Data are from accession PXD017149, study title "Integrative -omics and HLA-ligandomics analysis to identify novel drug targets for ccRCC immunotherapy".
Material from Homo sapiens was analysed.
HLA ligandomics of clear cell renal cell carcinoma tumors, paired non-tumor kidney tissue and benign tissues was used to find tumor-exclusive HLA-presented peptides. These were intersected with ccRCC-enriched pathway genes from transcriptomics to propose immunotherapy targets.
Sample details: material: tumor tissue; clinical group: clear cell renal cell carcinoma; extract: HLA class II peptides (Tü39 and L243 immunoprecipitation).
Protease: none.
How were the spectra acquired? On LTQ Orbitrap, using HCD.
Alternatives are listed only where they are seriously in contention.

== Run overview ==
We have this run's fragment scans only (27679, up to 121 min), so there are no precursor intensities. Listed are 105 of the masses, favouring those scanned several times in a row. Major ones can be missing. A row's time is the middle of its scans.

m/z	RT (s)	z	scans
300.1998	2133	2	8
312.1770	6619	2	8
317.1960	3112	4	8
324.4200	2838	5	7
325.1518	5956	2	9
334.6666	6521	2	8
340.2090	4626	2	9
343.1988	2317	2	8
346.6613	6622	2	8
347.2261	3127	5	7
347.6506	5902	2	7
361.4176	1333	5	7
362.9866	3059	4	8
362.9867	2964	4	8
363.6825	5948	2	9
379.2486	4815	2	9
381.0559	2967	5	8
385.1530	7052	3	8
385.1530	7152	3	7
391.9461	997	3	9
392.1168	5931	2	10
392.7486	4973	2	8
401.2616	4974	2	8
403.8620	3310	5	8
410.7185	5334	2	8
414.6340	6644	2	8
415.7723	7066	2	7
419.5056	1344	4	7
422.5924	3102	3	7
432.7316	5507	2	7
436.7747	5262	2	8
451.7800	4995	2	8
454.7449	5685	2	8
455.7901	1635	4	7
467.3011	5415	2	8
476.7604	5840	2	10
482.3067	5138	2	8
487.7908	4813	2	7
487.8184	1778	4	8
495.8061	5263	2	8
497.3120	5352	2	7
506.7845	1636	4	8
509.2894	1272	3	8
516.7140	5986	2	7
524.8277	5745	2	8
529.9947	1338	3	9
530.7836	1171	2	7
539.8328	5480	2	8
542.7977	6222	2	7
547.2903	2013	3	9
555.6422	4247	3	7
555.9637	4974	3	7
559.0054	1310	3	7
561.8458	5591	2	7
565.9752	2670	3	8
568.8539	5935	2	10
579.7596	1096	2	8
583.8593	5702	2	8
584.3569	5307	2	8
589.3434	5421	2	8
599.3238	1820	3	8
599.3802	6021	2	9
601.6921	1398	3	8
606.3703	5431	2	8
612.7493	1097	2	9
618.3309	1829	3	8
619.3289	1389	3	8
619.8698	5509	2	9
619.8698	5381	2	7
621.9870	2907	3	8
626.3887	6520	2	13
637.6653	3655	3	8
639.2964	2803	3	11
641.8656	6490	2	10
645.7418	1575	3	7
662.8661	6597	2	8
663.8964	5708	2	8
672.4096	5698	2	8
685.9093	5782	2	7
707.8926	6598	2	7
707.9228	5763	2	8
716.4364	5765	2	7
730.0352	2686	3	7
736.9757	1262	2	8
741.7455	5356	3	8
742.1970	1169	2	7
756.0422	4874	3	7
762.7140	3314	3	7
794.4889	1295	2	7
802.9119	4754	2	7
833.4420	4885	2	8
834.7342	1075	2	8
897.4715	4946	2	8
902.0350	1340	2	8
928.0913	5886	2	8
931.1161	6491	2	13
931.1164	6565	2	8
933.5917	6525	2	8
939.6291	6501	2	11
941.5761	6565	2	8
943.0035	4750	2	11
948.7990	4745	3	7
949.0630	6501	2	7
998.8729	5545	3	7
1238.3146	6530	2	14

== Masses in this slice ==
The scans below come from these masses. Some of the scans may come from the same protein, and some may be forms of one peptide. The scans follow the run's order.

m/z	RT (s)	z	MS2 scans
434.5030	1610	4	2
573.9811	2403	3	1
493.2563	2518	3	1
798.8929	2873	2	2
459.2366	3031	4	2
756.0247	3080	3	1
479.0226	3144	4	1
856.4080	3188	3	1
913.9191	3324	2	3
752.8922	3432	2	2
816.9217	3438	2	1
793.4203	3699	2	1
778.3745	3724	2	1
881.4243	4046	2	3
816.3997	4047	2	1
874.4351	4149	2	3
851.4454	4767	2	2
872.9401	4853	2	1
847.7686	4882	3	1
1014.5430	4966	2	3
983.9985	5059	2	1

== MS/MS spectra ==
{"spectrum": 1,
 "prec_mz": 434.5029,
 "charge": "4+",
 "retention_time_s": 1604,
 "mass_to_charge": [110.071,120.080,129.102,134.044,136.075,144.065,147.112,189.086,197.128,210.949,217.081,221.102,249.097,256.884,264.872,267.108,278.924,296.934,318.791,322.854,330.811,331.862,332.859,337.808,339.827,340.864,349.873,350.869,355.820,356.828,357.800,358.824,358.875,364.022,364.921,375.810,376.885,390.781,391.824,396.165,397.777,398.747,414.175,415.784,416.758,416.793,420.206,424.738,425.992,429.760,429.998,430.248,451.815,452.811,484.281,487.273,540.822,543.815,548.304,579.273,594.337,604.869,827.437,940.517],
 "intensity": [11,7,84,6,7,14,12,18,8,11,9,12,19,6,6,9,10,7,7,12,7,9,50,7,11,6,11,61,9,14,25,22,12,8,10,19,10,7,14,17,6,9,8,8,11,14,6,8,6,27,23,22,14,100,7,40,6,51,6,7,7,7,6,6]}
ID: EHFIKLYKKKTGKD (confidence 0.99)
Marked peaks: 134.044: y1 | 420.206: y4 | 548.304: y5 | 484.281: y8^2 | 540.822: y9^2 | 604.869: y10^2 | 267.108: b2 | 414.175: b3 | 249.097: b2-18 | 396.165: b3-18 | 429.998: precursor-18^4 | 430.248: precursor-17^4 | 110.071: imm H | 120.080: imm F | 136.075: imm Y

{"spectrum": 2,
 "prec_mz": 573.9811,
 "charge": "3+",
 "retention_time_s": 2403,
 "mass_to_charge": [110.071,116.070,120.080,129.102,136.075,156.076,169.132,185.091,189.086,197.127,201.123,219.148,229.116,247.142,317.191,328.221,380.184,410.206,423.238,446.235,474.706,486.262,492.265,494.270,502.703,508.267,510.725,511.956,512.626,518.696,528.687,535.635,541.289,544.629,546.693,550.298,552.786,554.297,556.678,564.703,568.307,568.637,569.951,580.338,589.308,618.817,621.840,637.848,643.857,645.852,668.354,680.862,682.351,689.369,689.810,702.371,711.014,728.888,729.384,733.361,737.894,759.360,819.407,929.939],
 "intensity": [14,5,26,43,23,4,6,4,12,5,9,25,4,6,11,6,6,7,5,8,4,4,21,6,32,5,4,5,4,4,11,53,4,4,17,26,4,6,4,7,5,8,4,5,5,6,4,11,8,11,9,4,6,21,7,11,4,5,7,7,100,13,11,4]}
ID: DLRHLRAVPTDEARA (confidence 0.99)
Marked peaks: 317.191: y3 | 446.235: y4 | 759.360: y7 | 380.184: y7^2 | 668.354: y12^2 | 535.635: y14^3 | 229.116: b2 | 580.338: b10^2 | 637.848: b11^2 | 702.371: b12^2 | 737.894: b13^2 | 423.238: b7-17^2 | 728.888: b13-18^2 | 729.384: b13-17^2 | 201.123: a2 | 568.307: precursor-17^3 | 110.071: imm H | 568.637: precursor-17^3+i

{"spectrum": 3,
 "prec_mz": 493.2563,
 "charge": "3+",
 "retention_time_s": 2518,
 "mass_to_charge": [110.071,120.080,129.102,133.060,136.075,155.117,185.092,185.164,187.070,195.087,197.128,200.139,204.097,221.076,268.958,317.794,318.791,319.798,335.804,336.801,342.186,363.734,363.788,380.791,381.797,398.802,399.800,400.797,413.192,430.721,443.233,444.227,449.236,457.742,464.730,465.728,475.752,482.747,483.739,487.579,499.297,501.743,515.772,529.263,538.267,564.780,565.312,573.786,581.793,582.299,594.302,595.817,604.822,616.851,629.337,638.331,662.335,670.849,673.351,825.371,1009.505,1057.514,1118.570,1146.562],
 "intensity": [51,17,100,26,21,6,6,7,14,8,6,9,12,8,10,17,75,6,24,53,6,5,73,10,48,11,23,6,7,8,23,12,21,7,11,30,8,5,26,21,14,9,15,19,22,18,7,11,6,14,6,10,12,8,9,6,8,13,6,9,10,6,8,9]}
ID: HGIRFFETSAKAN (confidence 0.99)
Marked peaks: 133.060: y1 | 204.097: y2 | 670.849: y12^2 | 195.087: b2 | 444.227: b7^2 | 538.267: b9^2 | 1146.562: b10 | 573.786: b10^2 | 673.351: b12^2 | 187.070: y2-17 | 662.335: y12-17^2 | 1057.514: b9-18 | 529.263: b9-18^2 | 564.780: b10-18^2 | 1118.570: a10 | 487.579: precursor-17^3 | 110.071: imm H | 120.080: imm F

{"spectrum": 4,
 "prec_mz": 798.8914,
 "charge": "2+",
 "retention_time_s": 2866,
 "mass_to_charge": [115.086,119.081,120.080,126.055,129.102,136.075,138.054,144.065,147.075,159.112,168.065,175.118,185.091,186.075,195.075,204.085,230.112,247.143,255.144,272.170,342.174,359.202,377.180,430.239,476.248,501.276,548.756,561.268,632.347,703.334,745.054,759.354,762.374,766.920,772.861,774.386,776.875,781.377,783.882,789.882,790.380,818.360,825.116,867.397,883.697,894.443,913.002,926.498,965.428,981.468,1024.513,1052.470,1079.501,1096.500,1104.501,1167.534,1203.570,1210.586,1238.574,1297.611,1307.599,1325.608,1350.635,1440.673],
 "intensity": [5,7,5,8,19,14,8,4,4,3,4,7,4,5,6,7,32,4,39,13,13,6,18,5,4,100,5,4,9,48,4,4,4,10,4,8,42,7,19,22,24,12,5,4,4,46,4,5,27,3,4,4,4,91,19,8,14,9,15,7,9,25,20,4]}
ID: TQFVRFDSDAASPR (confidence 0.99)
Marked peaks: 175.118: y1 | 272.170: y2 | 359.202: y3 | 430.239: y4 | 501.276: y5 | 703.334: y7 | 818.360: y8 | 965.428: y9 | 561.268: y10^2 | 230.112: b2 | 377.180: b3 | 476.248: b4 | 632.347: b5 | 894.443: b7 | 981.468: b8 | 1096.500: b9 | 548.756: b9^2 | 1167.534: b10 | 1238.574: b11 | 1325.608: b12 | 255.144: y2-17 | 342.174: y3-17 | 1104.501: y10-17 | 1203.570: y11-17 | 1350.635: y12-17 | 1307.599: b12-18 | 1210.586: a11 | 1297.611: a12 | 789.882: precursor-18^2 | 790.380: precursor-17^2 | 185.091: int. SP | 247.143: int. FV | 120.080: imm F

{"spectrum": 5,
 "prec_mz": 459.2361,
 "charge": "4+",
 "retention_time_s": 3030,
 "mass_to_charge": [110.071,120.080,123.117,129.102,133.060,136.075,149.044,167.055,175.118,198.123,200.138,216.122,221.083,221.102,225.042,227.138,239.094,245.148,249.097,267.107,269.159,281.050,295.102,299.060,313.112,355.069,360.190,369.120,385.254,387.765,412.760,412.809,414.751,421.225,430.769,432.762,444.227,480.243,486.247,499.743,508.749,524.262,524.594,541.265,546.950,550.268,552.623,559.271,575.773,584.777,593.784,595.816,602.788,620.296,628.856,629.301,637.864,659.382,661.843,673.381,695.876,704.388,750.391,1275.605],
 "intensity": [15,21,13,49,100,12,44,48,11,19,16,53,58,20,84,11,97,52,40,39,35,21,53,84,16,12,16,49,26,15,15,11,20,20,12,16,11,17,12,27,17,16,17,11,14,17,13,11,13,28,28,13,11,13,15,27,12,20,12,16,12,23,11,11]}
ID: EHGIRFFETSAKANIN (confidence 0.99)
Marked peaks: 133.060: y1 | 360.190: y3 | 267.107: b2 | 444.227: b7^2 | 508.749: b8^2 | 559.271: b9^2 | 602.788: b10^2 | 1275.605: b11 | 249.097: b2-18 | 499.743: b8-18^2 | 550.268: b9-18^2 | 593.784: b10-18^2 | 629.301: b11-18^2 | 110.071: imm H | 120.080: imm F

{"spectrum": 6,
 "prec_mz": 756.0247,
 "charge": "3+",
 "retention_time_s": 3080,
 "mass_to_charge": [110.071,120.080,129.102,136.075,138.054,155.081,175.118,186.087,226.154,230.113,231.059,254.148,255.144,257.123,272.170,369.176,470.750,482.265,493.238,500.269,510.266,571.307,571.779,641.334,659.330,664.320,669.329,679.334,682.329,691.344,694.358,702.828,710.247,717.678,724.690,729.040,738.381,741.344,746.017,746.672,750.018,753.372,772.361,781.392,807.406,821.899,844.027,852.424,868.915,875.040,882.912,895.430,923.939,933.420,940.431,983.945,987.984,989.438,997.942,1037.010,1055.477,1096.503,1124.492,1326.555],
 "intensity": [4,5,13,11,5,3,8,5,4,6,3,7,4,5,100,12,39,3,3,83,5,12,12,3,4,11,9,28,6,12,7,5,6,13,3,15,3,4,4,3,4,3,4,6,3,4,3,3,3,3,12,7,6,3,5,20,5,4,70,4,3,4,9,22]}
ID: DDTQFVRFDSDAASPRGEPR (confidence 0.90)
Marked peaks: 175.118: y1 | 272.170: y2 | 470.750: y9^2 | 571.779: y11^2 | 702.828: y13^2 | 679.334: y18^3 | 717.678: y19^3 | 231.059: b2 | 1124.492: b9 | 1326.555: b11 | 933.420: b17^2 | 997.942: b18^2 | 255.144: y2-17 | 694.358: y6-17 | 781.392: y7-17 | 852.424: y8-17 | 772.361: y14-17^2 | 821.899: y15-17^2 | 895.430: y16-17^2 | 1096.503: a9 | 750.018: precursor-18^3 | 230.113: int. TQ | 120.080: imm F

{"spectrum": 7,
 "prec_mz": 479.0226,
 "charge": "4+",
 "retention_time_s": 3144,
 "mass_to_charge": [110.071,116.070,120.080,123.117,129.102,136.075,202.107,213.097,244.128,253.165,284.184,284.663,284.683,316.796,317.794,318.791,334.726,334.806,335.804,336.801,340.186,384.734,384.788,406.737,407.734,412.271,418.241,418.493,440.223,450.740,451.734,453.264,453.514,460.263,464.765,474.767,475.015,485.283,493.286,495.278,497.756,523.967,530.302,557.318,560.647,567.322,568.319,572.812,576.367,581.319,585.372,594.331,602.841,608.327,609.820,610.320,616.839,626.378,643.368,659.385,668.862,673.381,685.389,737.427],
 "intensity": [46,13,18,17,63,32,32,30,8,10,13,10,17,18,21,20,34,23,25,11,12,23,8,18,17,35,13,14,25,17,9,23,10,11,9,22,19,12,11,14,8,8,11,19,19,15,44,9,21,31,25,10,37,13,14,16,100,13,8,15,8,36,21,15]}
ID: KDLRREISYAIKNIHG (confidence 0.90)
Marked peaks: 213.097: y2 | 440.223: y4 | 568.319: y5 | 284.663: y5^2 | 557.318: y14^3 | 418.241: y14^4 | 244.128: b2 | 581.319: b9^2 | 616.839: b10^2 | 673.381: b11^2 | 737.427: b12^2 | 340.186: b3-17 | 572.812: b9-17^2 | 608.327: b10-17^2 | 474.767: precursor-17^4 | 493.286: int. KNIH | 110.071: imm H | 136.075: imm Y | 418.493: y14^4+i | 475.015: precursor-17^4+i

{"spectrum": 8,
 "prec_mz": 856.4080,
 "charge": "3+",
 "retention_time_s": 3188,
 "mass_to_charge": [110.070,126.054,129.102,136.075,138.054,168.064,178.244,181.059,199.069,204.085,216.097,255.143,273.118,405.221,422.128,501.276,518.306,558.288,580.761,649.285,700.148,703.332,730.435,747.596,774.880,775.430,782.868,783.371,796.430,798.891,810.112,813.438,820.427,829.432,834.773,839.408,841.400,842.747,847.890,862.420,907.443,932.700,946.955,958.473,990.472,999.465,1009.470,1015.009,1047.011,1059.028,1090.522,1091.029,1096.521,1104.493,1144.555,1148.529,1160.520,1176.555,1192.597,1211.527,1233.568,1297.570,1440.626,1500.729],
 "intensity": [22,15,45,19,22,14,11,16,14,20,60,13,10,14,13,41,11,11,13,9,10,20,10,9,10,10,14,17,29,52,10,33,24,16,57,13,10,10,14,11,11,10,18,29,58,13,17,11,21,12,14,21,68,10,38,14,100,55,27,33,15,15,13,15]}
ID: SQGDSISSQLGPIHPPPRTSM(+15.99)TEE (confidence 0.90)
Marked peaks: 1160.520: y10 | 580.761: y10^2 | 1297.570: y11 | 649.285: y11^2 | 782.868: y14^2 | 839.408: y15^2 | 946.955: y17^2 | 990.472: y18^2 | 1047.011: y19^2 | 1090.522: y20^2 | 1176.555: y22^2 | 216.097: b2 | 273.118: b3 | 999.465: y9-64 | 1096.521: y10-64 | 1233.568: y11-64 | 1500.729: y14-64 | 958.473: y18-64^2 | 1015.009: y19-64^2 | 1144.555: y22-64^2 | 199.069: b2-17 | 841.400: b17-17^2 | 405.221: int. GPIH | 110.070: imm H | 783.371: y14^2+i | 1091.029: y20^2+i
Likely interfering peptide: DTQFVRFDSDAASPR/2 at m/z 856.40, with 501.276: y5 | 703.332: y7 | 1009.470: b8 | 1211.527: b10 | 1440.626: b13

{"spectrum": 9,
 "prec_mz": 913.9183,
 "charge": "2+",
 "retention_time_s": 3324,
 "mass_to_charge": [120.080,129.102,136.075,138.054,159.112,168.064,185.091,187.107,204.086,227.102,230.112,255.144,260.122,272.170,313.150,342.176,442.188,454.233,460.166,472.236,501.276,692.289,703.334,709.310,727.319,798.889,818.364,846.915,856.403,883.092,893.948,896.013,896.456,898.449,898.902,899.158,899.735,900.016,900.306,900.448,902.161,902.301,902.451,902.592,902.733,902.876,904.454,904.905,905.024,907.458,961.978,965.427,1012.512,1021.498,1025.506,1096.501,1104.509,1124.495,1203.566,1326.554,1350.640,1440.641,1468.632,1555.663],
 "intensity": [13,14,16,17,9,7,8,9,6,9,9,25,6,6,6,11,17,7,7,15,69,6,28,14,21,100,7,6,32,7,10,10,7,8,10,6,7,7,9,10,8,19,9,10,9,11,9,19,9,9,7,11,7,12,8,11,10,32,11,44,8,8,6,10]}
Relative to scan 4, this peptide measures about 230.05 Da heavier. Shared peaks include that scan's y2, y5, y7, y8 and y9. Moved by the same mass: that scan's b2 to 460.166 (b4 here), b7 to 1124.495 (b9 here), b9 to 1326.554 (b11 here), b11 to 1468.632 (b13 here), b12 to 1555.663 (b14 here).
ID: DDTQFVRFDSDAASPR (confidence 0.99)
Marked peaks: 272.170: y2 | 501.276: y5 | 703.334: y7 | 818.364: y8 | 965.427: y9 | 798.889: y14^2 | 856.403: y15^2 | 460.166: b4 | 1124.495: b9 | 1326.554: b11 | 1468.632: b13 | 1555.663: b14 | 255.144: y2-17 | 342.176: y3-17 | 1104.509: y10-17 | 1203.566: y11-17 | 1350.640: y12-17 | 1096.501: a9 | 1440.641: a13 | 904.905: precursor-18^2 | 185.091: int. SP | 230.112: int. TQ | 120.080: imm F

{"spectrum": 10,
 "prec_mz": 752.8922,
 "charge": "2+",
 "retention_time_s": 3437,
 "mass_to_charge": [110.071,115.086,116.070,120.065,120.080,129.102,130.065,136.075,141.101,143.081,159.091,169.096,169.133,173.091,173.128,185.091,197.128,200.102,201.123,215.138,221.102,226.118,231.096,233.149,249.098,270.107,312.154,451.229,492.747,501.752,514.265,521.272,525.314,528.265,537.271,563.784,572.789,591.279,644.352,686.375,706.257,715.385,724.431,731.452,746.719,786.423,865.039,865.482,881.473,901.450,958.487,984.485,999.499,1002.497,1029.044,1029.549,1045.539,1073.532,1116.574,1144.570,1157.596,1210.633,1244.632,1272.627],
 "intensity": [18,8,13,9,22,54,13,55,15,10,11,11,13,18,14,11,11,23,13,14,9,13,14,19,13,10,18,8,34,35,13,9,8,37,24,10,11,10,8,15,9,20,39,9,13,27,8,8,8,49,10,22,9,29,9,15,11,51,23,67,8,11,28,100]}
ID: LRSWTAADTAAQIT (confidence 0.99)
Marked peaks: 120.065: y1 | 233.149: y2 | 644.352: b5 | 715.385: b6 | 786.423: b7 | 901.450: b8 | 451.229: b8^2 | 1002.497: b9 | 501.752: b9^2 | 1073.532: b10 | 537.271: b10^2 | 1144.570: b11 | 572.789: b11^2 | 1272.627: b12 | 215.138: y2-18 | 984.485: b9-18 | 492.747: b9-18^2 | 528.265: b10-18^2 | 563.784: b11-18^2 | 1045.539: a10 | 1116.574: a11 | 1244.632: a12 | 115.086: int. AA-28 | 143.081: int. AA | 173.091: int. TA | 200.102: int. AQ | 159.091: imm W

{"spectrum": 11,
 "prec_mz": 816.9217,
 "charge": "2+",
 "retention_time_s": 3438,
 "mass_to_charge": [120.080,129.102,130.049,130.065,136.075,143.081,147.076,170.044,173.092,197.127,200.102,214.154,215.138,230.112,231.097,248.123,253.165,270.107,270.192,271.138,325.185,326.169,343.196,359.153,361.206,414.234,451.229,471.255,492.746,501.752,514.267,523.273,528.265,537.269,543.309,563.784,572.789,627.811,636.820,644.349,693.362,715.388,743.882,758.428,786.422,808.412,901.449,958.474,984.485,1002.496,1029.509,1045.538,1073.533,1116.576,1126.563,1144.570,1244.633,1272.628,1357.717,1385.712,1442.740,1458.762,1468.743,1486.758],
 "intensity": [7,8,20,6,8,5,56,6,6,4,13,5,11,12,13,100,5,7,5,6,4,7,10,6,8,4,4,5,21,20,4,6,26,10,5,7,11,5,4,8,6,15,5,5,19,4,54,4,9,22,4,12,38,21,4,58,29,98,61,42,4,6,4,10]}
Compared with scan 10, this peptide measures about 128.06 Da heavier. Shared peaks include scan 10's b8^2, b9, b9^2, b10, b10^2, b11, b11^2 and b12. Moved by the same mass: scan 10's y1 to 248.123 (y2 here), y2 to 361.206 (y3 here).
ID: LRSWTAADTAAQITQ (confidence 0.99)
Marked peaks: 147.076: y1 | 248.123: y2 | 361.206: y3 | 270.192: b2 | 644.349: b5 | 715.388: b6 | 786.422: b7 | 901.449: b8 | 451.229: b8^2 | 1002.496: b9 | 501.752: b9^2 | 1073.533: b10 | 537.269: b10^2 | 1144.570: b11 | 572.789: b11^2 | 1272.628: b12 | 636.820: b12^2 | 1385.712: b13 | 693.362: b13^2 | 1486.758: b14 | 743.882: b14^2 | 130.049: y1-17 | 230.112: y2-18 | 231.097: y2-17 | 343.196: y3-18 | 471.255: y4-18 | 253.165: b2-17 | 984.485: b9-18 | 492.746: b9-18^2 | 528.265: b10-18^2 | 1126.563: b11-18 | 563.784: b11-18^2 | 627.811: b12-18^2 | 1468.743: b14-18 | 758.428: a7 | 1045.538: a10 | 1116.576: a11 | 1244.633: a12 | 1357.717: a13 | 1458.762: a14 | 808.412: precursor-17^2 | 143.081: int. AA | 173.092: int. TA | 197.127: int. IT-18 | 200.102: int. AQ | 215.138: int. IT | 271.138: int. AAQ | 359.153: int. TAAD | 414.234: int. AQIT

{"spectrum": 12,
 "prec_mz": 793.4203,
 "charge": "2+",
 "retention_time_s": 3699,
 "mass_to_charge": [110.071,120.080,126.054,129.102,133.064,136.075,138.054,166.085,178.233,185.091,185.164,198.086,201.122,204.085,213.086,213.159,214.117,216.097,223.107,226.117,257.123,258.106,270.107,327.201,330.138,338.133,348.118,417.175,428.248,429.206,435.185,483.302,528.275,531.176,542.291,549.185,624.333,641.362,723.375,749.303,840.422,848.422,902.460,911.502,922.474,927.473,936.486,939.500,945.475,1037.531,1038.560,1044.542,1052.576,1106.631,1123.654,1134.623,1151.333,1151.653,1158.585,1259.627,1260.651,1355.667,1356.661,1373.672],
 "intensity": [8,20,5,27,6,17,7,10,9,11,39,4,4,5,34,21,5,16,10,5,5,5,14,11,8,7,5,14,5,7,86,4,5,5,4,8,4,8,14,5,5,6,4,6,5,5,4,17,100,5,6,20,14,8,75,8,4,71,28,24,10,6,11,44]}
ID: IVNTNVPRASVPDGF (confidence 0.99)
Marked peaks: 166.085: y1 | 223.107: y2 | 338.133: y3 | 435.185: y4 | 848.422: y8 | 945.475: y9 | 1044.542: y10 | 1158.585: y11 | 1259.627: y12 | 1373.672: y13 | 213.159: b2 | 327.201: b3 | 428.248: b4 | 542.291: b5 | 641.362: b6 | 1052.576: b10 | 1151.653: b11 | 417.175: y4-18 | 1355.667: y13-18 | 624.333: b6-17 | 1134.623: b11-17 | 185.164: a2 | 1123.654: a11 | 185.091: int. PD-28 | 198.086: int. NT-18 | 213.086: int. PD | 214.117: int. VN | 216.097: int. NT | 270.107: int. PDG | 330.138: int. NTN | 429.206: int. VNTN | 120.080: imm F

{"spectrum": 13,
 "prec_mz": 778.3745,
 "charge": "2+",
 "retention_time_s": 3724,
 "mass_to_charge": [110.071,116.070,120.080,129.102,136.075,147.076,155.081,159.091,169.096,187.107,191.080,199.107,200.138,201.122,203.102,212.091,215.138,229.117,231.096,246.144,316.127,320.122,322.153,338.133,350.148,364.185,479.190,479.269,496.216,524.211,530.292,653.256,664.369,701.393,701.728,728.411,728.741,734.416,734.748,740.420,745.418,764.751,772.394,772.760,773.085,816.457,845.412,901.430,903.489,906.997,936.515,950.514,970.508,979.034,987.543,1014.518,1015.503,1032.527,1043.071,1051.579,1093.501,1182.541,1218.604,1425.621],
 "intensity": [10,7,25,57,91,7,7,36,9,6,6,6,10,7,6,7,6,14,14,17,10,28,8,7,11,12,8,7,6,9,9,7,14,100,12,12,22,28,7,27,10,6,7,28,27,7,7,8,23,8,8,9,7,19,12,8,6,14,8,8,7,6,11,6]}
ID: SSYWESAKTAAQNL (confidence 0.99)
Marked peaks: 246.144: y2 | 745.418: y7 | 816.457: y8 | 903.489: y9 | 1032.527: y10 | 1218.604: y11 | 338.133: b3 | 524.211: b4 | 653.256: b5 | 1182.541: b11 | 229.117: y2-17 | 1014.518: y10-18 | 1015.503: y10-17 | 320.122: b3-18 | 1093.501: b10-18 | 147.076: a2 | 496.216: a4 | 479.190: int. YWE | 136.075: imm Y | 159.091: imm W

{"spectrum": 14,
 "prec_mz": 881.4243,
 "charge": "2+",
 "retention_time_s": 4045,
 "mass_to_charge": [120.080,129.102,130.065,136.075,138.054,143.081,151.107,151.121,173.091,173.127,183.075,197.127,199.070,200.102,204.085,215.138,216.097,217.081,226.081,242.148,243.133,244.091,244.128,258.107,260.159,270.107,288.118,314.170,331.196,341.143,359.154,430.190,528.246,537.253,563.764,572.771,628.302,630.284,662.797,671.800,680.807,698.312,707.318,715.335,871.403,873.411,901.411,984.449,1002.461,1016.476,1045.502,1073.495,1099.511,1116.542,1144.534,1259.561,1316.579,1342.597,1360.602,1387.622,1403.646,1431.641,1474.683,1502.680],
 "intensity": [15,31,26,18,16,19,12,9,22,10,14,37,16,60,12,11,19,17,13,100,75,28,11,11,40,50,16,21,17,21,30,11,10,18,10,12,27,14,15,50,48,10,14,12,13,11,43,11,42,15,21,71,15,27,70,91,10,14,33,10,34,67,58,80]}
ID: NEDLRSWTAADTAAQI (confidence 0.99)
Marked peaks: 260.159: y2 | 331.196: y3 | 244.091: b2 | 628.302: b5 | 715.335: b6 | 901.411: b7 | 1002.461: b8 | 1073.495: b9 | 537.253: b9^2 | 1144.534: b10 | 572.771: b10^2 | 1259.561: b11 | 630.284: b11^2 | 1360.602: b12 | 680.807: b12^2 | 1431.641: b13 | 1502.680: b14 | 242.148: y2-18 | 243.133: y2-17 | 314.170: y3-17 | 226.081: b2-18 | 698.312: b6-17 | 984.449: b8-18 | 528.246: b9-18^2 | 563.764: b10-18^2 | 1342.597: b12-18 | 671.800: b12-18^2 | 707.318: b13-18^2 | 216.097: a2 | 873.411: a7 | 1045.502: a9 | 1116.542: a10 | 1403.646: a13 | 1474.683: a14 | 143.081: int. AA | 173.091: int. TA | 199.070: int. DT-18 | 200.102: int. AQ | 217.081: int. DT | 244.128: int. TAA | 258.107: int. AAD | 270.107: int. ADT-18 | 288.118: int. ADT | 359.154: int. TAAD

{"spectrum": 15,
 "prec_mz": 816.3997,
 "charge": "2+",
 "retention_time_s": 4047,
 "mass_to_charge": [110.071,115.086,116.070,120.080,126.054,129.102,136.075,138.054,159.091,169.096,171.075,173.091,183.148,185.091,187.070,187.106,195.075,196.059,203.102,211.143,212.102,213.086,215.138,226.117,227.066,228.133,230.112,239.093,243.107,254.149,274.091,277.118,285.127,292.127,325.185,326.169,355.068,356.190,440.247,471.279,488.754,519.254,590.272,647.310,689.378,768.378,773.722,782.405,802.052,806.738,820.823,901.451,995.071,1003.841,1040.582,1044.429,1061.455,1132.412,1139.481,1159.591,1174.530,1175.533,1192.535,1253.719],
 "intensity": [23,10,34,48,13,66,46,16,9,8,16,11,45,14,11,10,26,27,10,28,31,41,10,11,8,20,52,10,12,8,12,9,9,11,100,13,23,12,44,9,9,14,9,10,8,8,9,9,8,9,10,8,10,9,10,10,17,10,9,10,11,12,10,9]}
ID: INQYQSDETLPINP (confidence 0.99)
Marked peaks: 116.070: y1 | 230.112: y2 | 440.247: y4 | 228.133: b2 | 356.190: b3 | 519.254: b4 | 647.310: b5 | 1192.535: b10 | 212.102: y2-18 | 213.086: y2-17 | 325.185: y3-18 | 326.169: y3-17 | 1061.455: b9-18 | 1174.530: b10-18 | 136.075: imm Y | 1175.533: b10-18+i

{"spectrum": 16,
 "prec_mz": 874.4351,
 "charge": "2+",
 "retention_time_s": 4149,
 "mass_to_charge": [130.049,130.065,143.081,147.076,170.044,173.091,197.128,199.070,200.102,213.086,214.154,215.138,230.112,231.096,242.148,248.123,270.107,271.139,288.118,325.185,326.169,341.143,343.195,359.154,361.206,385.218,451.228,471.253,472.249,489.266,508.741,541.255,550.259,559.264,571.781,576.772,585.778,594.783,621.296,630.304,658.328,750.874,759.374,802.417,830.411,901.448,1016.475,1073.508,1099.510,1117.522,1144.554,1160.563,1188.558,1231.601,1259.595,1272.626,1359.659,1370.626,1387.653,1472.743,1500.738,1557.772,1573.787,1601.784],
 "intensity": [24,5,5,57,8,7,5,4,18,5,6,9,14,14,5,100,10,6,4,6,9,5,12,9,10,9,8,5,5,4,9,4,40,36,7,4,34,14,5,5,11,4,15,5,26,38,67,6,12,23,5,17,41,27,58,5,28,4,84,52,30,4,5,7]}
Compared with scan 11, the neutral mass is about 115.03 Da heavier. Shared peaks include scan 11's y1, y2 and y3. Moved by the same mass: that scan's b2 to 385.218 (b3 here), b5 to 759.374 (b6 here), b6 to 830.411 (b7 here), b7 to 901.448 (b8 here), b8 to 1016.475 (b9 here).
ID: DLRSWTAADTAAQITQ (confidence 0.99)
Marked peaks: 147.076: y1 | 248.123: y2 | 361.206: y3 | 489.266: y4 | 385.218: b3 | 472.249: b4 | 658.328: b5 | 759.374: b6 | 830.411: b7 | 901.448: b8 | 451.228: b8^2 | 1016.475: b9 | 508.741: b9^2 | 1117.522: b10 | 559.264: b10^2 | 1188.558: b11 | 594.783: b11^2 | 1259.595: b12 | 630.304: b12^2 | 1387.653: b13 | 1500.738: b14 | 750.874: b14^2 | 1601.784: b15 | 130.049: y1-17 | 230.112: y2-18 | 231.096: y2-17 | 343.195: y3-18 | 471.253: y4-18 | 1073.508: y11-17 | 1099.510: b10-18 | 550.259: b10-18^2 | 585.778: b11-18^2 | 621.296: b12-18^2 | 1370.626: b13-17 | 802.417: a7 | 1160.563: a11 | 1231.601: a12 | 1359.659: a13 | 1472.743: a14 | 1573.787: a15 | 143.081: int. AA | 173.091: int. TA | 197.128: int. IT-18 | 200.102: int. AQ | 214.154: int. QI-28 | 215.138: int. IT | 242.148: int. QI | 270.107: int. ADT-18 | 271.139: int. AAQ | 288.118: int. ADT | 359.154: int. TAAD

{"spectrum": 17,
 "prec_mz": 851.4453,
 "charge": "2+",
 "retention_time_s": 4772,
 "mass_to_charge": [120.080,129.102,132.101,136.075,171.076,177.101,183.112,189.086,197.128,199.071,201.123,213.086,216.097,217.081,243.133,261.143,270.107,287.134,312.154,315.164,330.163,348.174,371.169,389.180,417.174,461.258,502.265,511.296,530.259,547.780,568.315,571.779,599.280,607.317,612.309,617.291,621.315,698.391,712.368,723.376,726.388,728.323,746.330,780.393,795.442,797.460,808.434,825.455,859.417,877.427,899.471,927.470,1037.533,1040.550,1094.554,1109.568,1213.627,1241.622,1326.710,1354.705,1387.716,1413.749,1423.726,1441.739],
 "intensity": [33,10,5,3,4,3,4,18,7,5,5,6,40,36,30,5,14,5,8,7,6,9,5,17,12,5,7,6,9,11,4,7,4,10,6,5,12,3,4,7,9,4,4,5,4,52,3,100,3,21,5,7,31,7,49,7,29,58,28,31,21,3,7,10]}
ID: TNVPRASVPDGFLSEL (confidence 0.99)
Marked peaks: 132.101: y1 | 261.143: y2 | 348.174: y3 | 461.258: y4 | 877.427: y8 | 1387.716: y13 | 216.097: b2 | 315.164: b3 | 568.315: b5 | 726.388: b7 | 825.455: b8 | 1037.533: b10 | 1094.554: b11 | 547.780: b11^2 | 1241.622: b12 | 621.315: b12^2 | 1354.705: b13 | 1441.739: b14 | 243.133: y2-18 | 330.163: y3-18 | 859.417: y8-18 | 199.071: b2-17 | 808.434: b8-17 | 612.309: b12-18^2 | 1423.726: b14-18 | 712.368: b14-18^2 | 698.391: a7 | 797.460: a8 | 1213.627: a12 | 1326.710: a13 | 1413.749: a14 | 183.112: int. LS-18 | 189.086: int. SE-28 | 197.128: int. VP | 201.123: int. LS | 213.086: int. PD | 217.081: int. SE | 270.107: int. PDG | 312.154: int. VPD | 417.174: int. PDGF | 511.296: int. PRASV | 530.259: int. PDGFL | 617.291: int. PDGFLS | 120.080: imm F

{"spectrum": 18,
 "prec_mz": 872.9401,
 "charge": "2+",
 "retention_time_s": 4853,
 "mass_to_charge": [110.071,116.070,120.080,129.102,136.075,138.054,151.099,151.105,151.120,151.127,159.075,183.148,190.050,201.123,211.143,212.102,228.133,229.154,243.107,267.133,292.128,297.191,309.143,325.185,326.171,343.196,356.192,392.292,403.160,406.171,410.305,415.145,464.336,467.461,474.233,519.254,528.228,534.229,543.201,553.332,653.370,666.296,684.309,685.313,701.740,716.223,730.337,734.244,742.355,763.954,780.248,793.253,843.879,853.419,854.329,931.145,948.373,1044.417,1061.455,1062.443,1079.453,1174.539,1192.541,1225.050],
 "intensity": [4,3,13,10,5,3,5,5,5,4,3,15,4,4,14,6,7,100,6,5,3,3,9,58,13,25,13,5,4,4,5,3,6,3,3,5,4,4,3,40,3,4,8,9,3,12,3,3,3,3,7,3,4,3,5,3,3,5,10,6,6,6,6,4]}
Relative to scan 15, the neutral mass is about 113.08 Da heavier. Shared peaks include that scan's b2, b3, b4 and b10. Shifted by that mass: that scan's y1 to 229.154 (y2 here), y2 to 343.196 (y3 here), y4 to 553.332 (y5 here).
ID: INQYQSDETLPINPL (confidence 0.99)
Marked peaks: 229.154: y2 | 343.196: y3 | 553.332: y5 | 228.133: b2 | 356.192: b3 | 519.254: b4 | 1079.453: b9 | 1192.541: b10 | 211.143: y2-18 | 325.185: y3-18 | 326.171: y3-17 | 1061.455: b9-18 | 1174.539: b10-18 | 212.102: int. NP | 243.107: int. NQ | 292.128: int. QY | 406.171: int. NQY | 534.229: int. NQYQ | 136.075: imm Y

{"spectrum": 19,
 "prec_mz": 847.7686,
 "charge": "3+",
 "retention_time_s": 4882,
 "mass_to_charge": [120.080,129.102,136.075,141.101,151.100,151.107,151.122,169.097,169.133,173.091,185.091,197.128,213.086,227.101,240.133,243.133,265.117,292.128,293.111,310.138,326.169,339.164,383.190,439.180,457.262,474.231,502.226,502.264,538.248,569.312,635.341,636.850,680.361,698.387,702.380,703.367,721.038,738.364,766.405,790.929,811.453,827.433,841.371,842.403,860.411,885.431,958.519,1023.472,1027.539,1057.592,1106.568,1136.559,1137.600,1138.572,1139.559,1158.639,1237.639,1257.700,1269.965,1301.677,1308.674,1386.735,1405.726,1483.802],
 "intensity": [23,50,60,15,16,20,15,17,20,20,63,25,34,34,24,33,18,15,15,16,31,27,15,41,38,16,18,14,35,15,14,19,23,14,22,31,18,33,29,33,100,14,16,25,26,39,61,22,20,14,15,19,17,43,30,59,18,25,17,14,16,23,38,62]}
ID: (-17.03)-QNLYEKTYLPAVDEKLRDLYS (confidence 0.90)
Marked peaks: 766.405: y6 | 1138.572: y9 | 1237.639: y10 | 1308.674: y11 | 1405.726: y12 | 703.367: y12^2 | 339.164: b3 | 502.226: b4 | 860.411: b7 | 1023.472: b8 | 1136.559: b9 | 842.403: b7-18 | 474.231: a4 | 383.190: int. PAVD | 136.075: imm Y
Likely interfering peptide: DPPEVTVFPKEPVEL/2 at m/z 848.45, with 213.086: b2 | 310.138: b3 | 439.180: b4 | 457.262: y4 | 538.248: b5 | 738.364: b7 | 811.453: y7 | 885.431: b8 | 958.519: y8 | 1057.592: y9 | 1158.639: y10 | 1257.700: y11 | 1483.802: y13

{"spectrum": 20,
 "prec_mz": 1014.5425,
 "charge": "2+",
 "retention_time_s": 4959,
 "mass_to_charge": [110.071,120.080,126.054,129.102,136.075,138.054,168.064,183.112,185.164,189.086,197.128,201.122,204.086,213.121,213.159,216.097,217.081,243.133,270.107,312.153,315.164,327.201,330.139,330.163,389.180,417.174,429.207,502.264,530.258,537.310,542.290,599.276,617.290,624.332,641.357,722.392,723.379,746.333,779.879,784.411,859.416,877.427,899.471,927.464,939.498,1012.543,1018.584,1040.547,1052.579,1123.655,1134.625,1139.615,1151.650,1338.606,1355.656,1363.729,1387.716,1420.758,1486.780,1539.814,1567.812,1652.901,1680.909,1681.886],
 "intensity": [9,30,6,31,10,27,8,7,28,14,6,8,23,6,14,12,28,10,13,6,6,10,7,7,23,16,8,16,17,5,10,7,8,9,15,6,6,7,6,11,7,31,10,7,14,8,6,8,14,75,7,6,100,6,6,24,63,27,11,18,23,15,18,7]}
Relative to scan 17, this peptide measures about 326.19 Da heavier. Recurring here: that scan's y8 and y13. Shifted by that mass: scan 17's b2 to 542.290 (b5 here), b3 to 641.357 (b6 here), b7 to 1052.579 (b10 here), b8 to 1151.650 (b11 here), b10 to 1363.729 (b13 here).
ID: IVNTNVPRASVPDGFLSEL (confidence 0.99)
Marked peaks: 877.427: y8 | 1387.716: y13 | 1486.780: y14 | 213.159: b2 | 327.201: b3 | 542.290: b5 | 641.357: b6 | 1052.579: b10 | 1151.650: b11 | 1363.729: b13 | 1420.758: b14 | 1567.812: b15 | 784.411: b15^2 | 1680.909: b16 | 243.133: y2-18 | 330.163: y3-18 | 859.416: y8-18 | 624.332: b6-17 | 1134.625: b11-17 | 185.164: a2 | 1123.655: a11 | 1539.814: a15 | 1652.901: a16 | 183.112: int. LS-18 | 189.086: int. SE-28 | 197.128: int. VP | 201.122: int. LS | 216.097: int. NT | 217.081: int. SE | 270.107: int. PDG | 312.153: int. VPD | 315.164: int. VNT | 330.139: int. NTN | 417.174: int. PDGF | 429.207: int. VNTN | 530.258: int. PDGFL | 617.290: int. PDGFLS | 120.080: imm F

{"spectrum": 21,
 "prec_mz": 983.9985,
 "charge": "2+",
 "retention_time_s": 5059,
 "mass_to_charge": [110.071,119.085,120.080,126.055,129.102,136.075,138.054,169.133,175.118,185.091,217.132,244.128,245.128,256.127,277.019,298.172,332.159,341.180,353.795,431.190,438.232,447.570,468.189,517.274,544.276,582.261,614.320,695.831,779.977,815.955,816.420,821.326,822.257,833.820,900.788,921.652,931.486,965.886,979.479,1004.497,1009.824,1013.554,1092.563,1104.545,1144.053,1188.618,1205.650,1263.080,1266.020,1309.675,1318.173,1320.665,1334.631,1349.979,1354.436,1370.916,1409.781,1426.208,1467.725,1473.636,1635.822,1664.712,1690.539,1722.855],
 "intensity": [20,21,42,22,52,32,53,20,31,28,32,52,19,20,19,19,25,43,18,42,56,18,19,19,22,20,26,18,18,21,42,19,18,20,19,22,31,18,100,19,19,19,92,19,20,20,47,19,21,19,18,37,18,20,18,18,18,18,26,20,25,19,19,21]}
ID: FPSPAFDIIYTTPQVDR (confidence 0.99)
Marked peaks: 175.118: y1 | 517.274: y4 | 614.320: y5 | 816.420: y7 | 979.479: y8 | 1092.563: y9 | 1205.650: y10 | 1320.665: y11 | 1467.725: y12 | 1635.822: y14 | 1722.855: y15 | 245.128: b2 | 332.159: b3 | 1188.618: y10-17 | 217.132: a2 | 256.127: int. SPA | 431.190: int. PAFD | 544.276: int. PAFDI | 120.080: imm F | 136.075: imm Y

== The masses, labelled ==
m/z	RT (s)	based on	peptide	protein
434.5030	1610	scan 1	EHFIKLYKKKTGKD	HSPA5
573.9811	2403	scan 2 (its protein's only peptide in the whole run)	DLRHLRAVPTDEARA	RAB11B (or a close relative) (rests on one peptide)
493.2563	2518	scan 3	HGIRFFETSAKAN	RAB10
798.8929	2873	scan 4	TQFVRFDSDAASPR	HLA-C (or a close relative)
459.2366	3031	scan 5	EHGIRFFETSAKANIN	RAB10
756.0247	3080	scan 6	DDTQFVRFDSDAASPRGEPR	HLA-C
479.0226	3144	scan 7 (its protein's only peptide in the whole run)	KDLRREISYAIKNIHG	DNM2 (rests on one peptide)
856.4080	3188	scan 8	SQGDSISSQLGPIHPPPRTSM(+15.99)TEE	KHSRP
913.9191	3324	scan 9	DDTQFVRFDSDAASPR	HLA-C (or a close relative)
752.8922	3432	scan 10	LRSWTAADTAAQIT	HLA-C (or a close relative)
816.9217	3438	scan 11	LRSWTAADTAAQITQ	HLA-C (or a close relative)
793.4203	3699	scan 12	IVNTNVPRASVPDGF	MIF
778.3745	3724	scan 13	SSYWESAKTAAQNL	APOC2
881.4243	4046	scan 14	NEDLRSWTAADTAAQI	HLA-C (or a close relative)
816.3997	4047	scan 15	INQYQSDETLPINP	DOCK2
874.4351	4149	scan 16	DLRSWTAADTAAQITQ	HLA-C (or a close relative)
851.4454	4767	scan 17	TNVPRASVPDGFLSEL	MIF
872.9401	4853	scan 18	INQYQSDETLPINPL	DOCK2
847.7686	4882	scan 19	(-17.03)-QNLYEKTYLPAVDEKLRDLYS	APOC2
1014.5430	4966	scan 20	IVNTNVPRASVPDGFLSEL	MIF
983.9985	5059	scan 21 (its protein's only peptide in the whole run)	FPSPAFDIIYTTPQVDR	PIK3C2A (rests on one peptide)

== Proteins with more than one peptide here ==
- Scans 3 and 5: 2 peptides of Ras-related protein Rab-10 (RAB10, P61026). These scans cover residues 143-158 of its 200 residues.
- Scans 4, 6, 9, 10, 11, 14 and 16: 7 peptides of HLA class I histocompatibility antigen, C alpha chain (HLA-C, P10321). These scans cover residues 53-72 and 151-168 of its 366 residues. 6 of the peptides could also come from a close relative.
- Scans 12, 17 and 20: 3 peptides of Macrophage migration inhibitory factor (MIF, P14174). These scans cover residues 5-23 of its 115 residues.
- Scans 13 and 19: 2 peptides of Apolipoprotein C-II (APOC2, P02655). These scans cover residues 45-76 of its 101 residues.
- Scans 15 and 18: 2 peptides of Dedicator of cytokinesis protein 2 (DOCK2, Q92608). These scans cover residues 1513-1527 of its 1830 residues.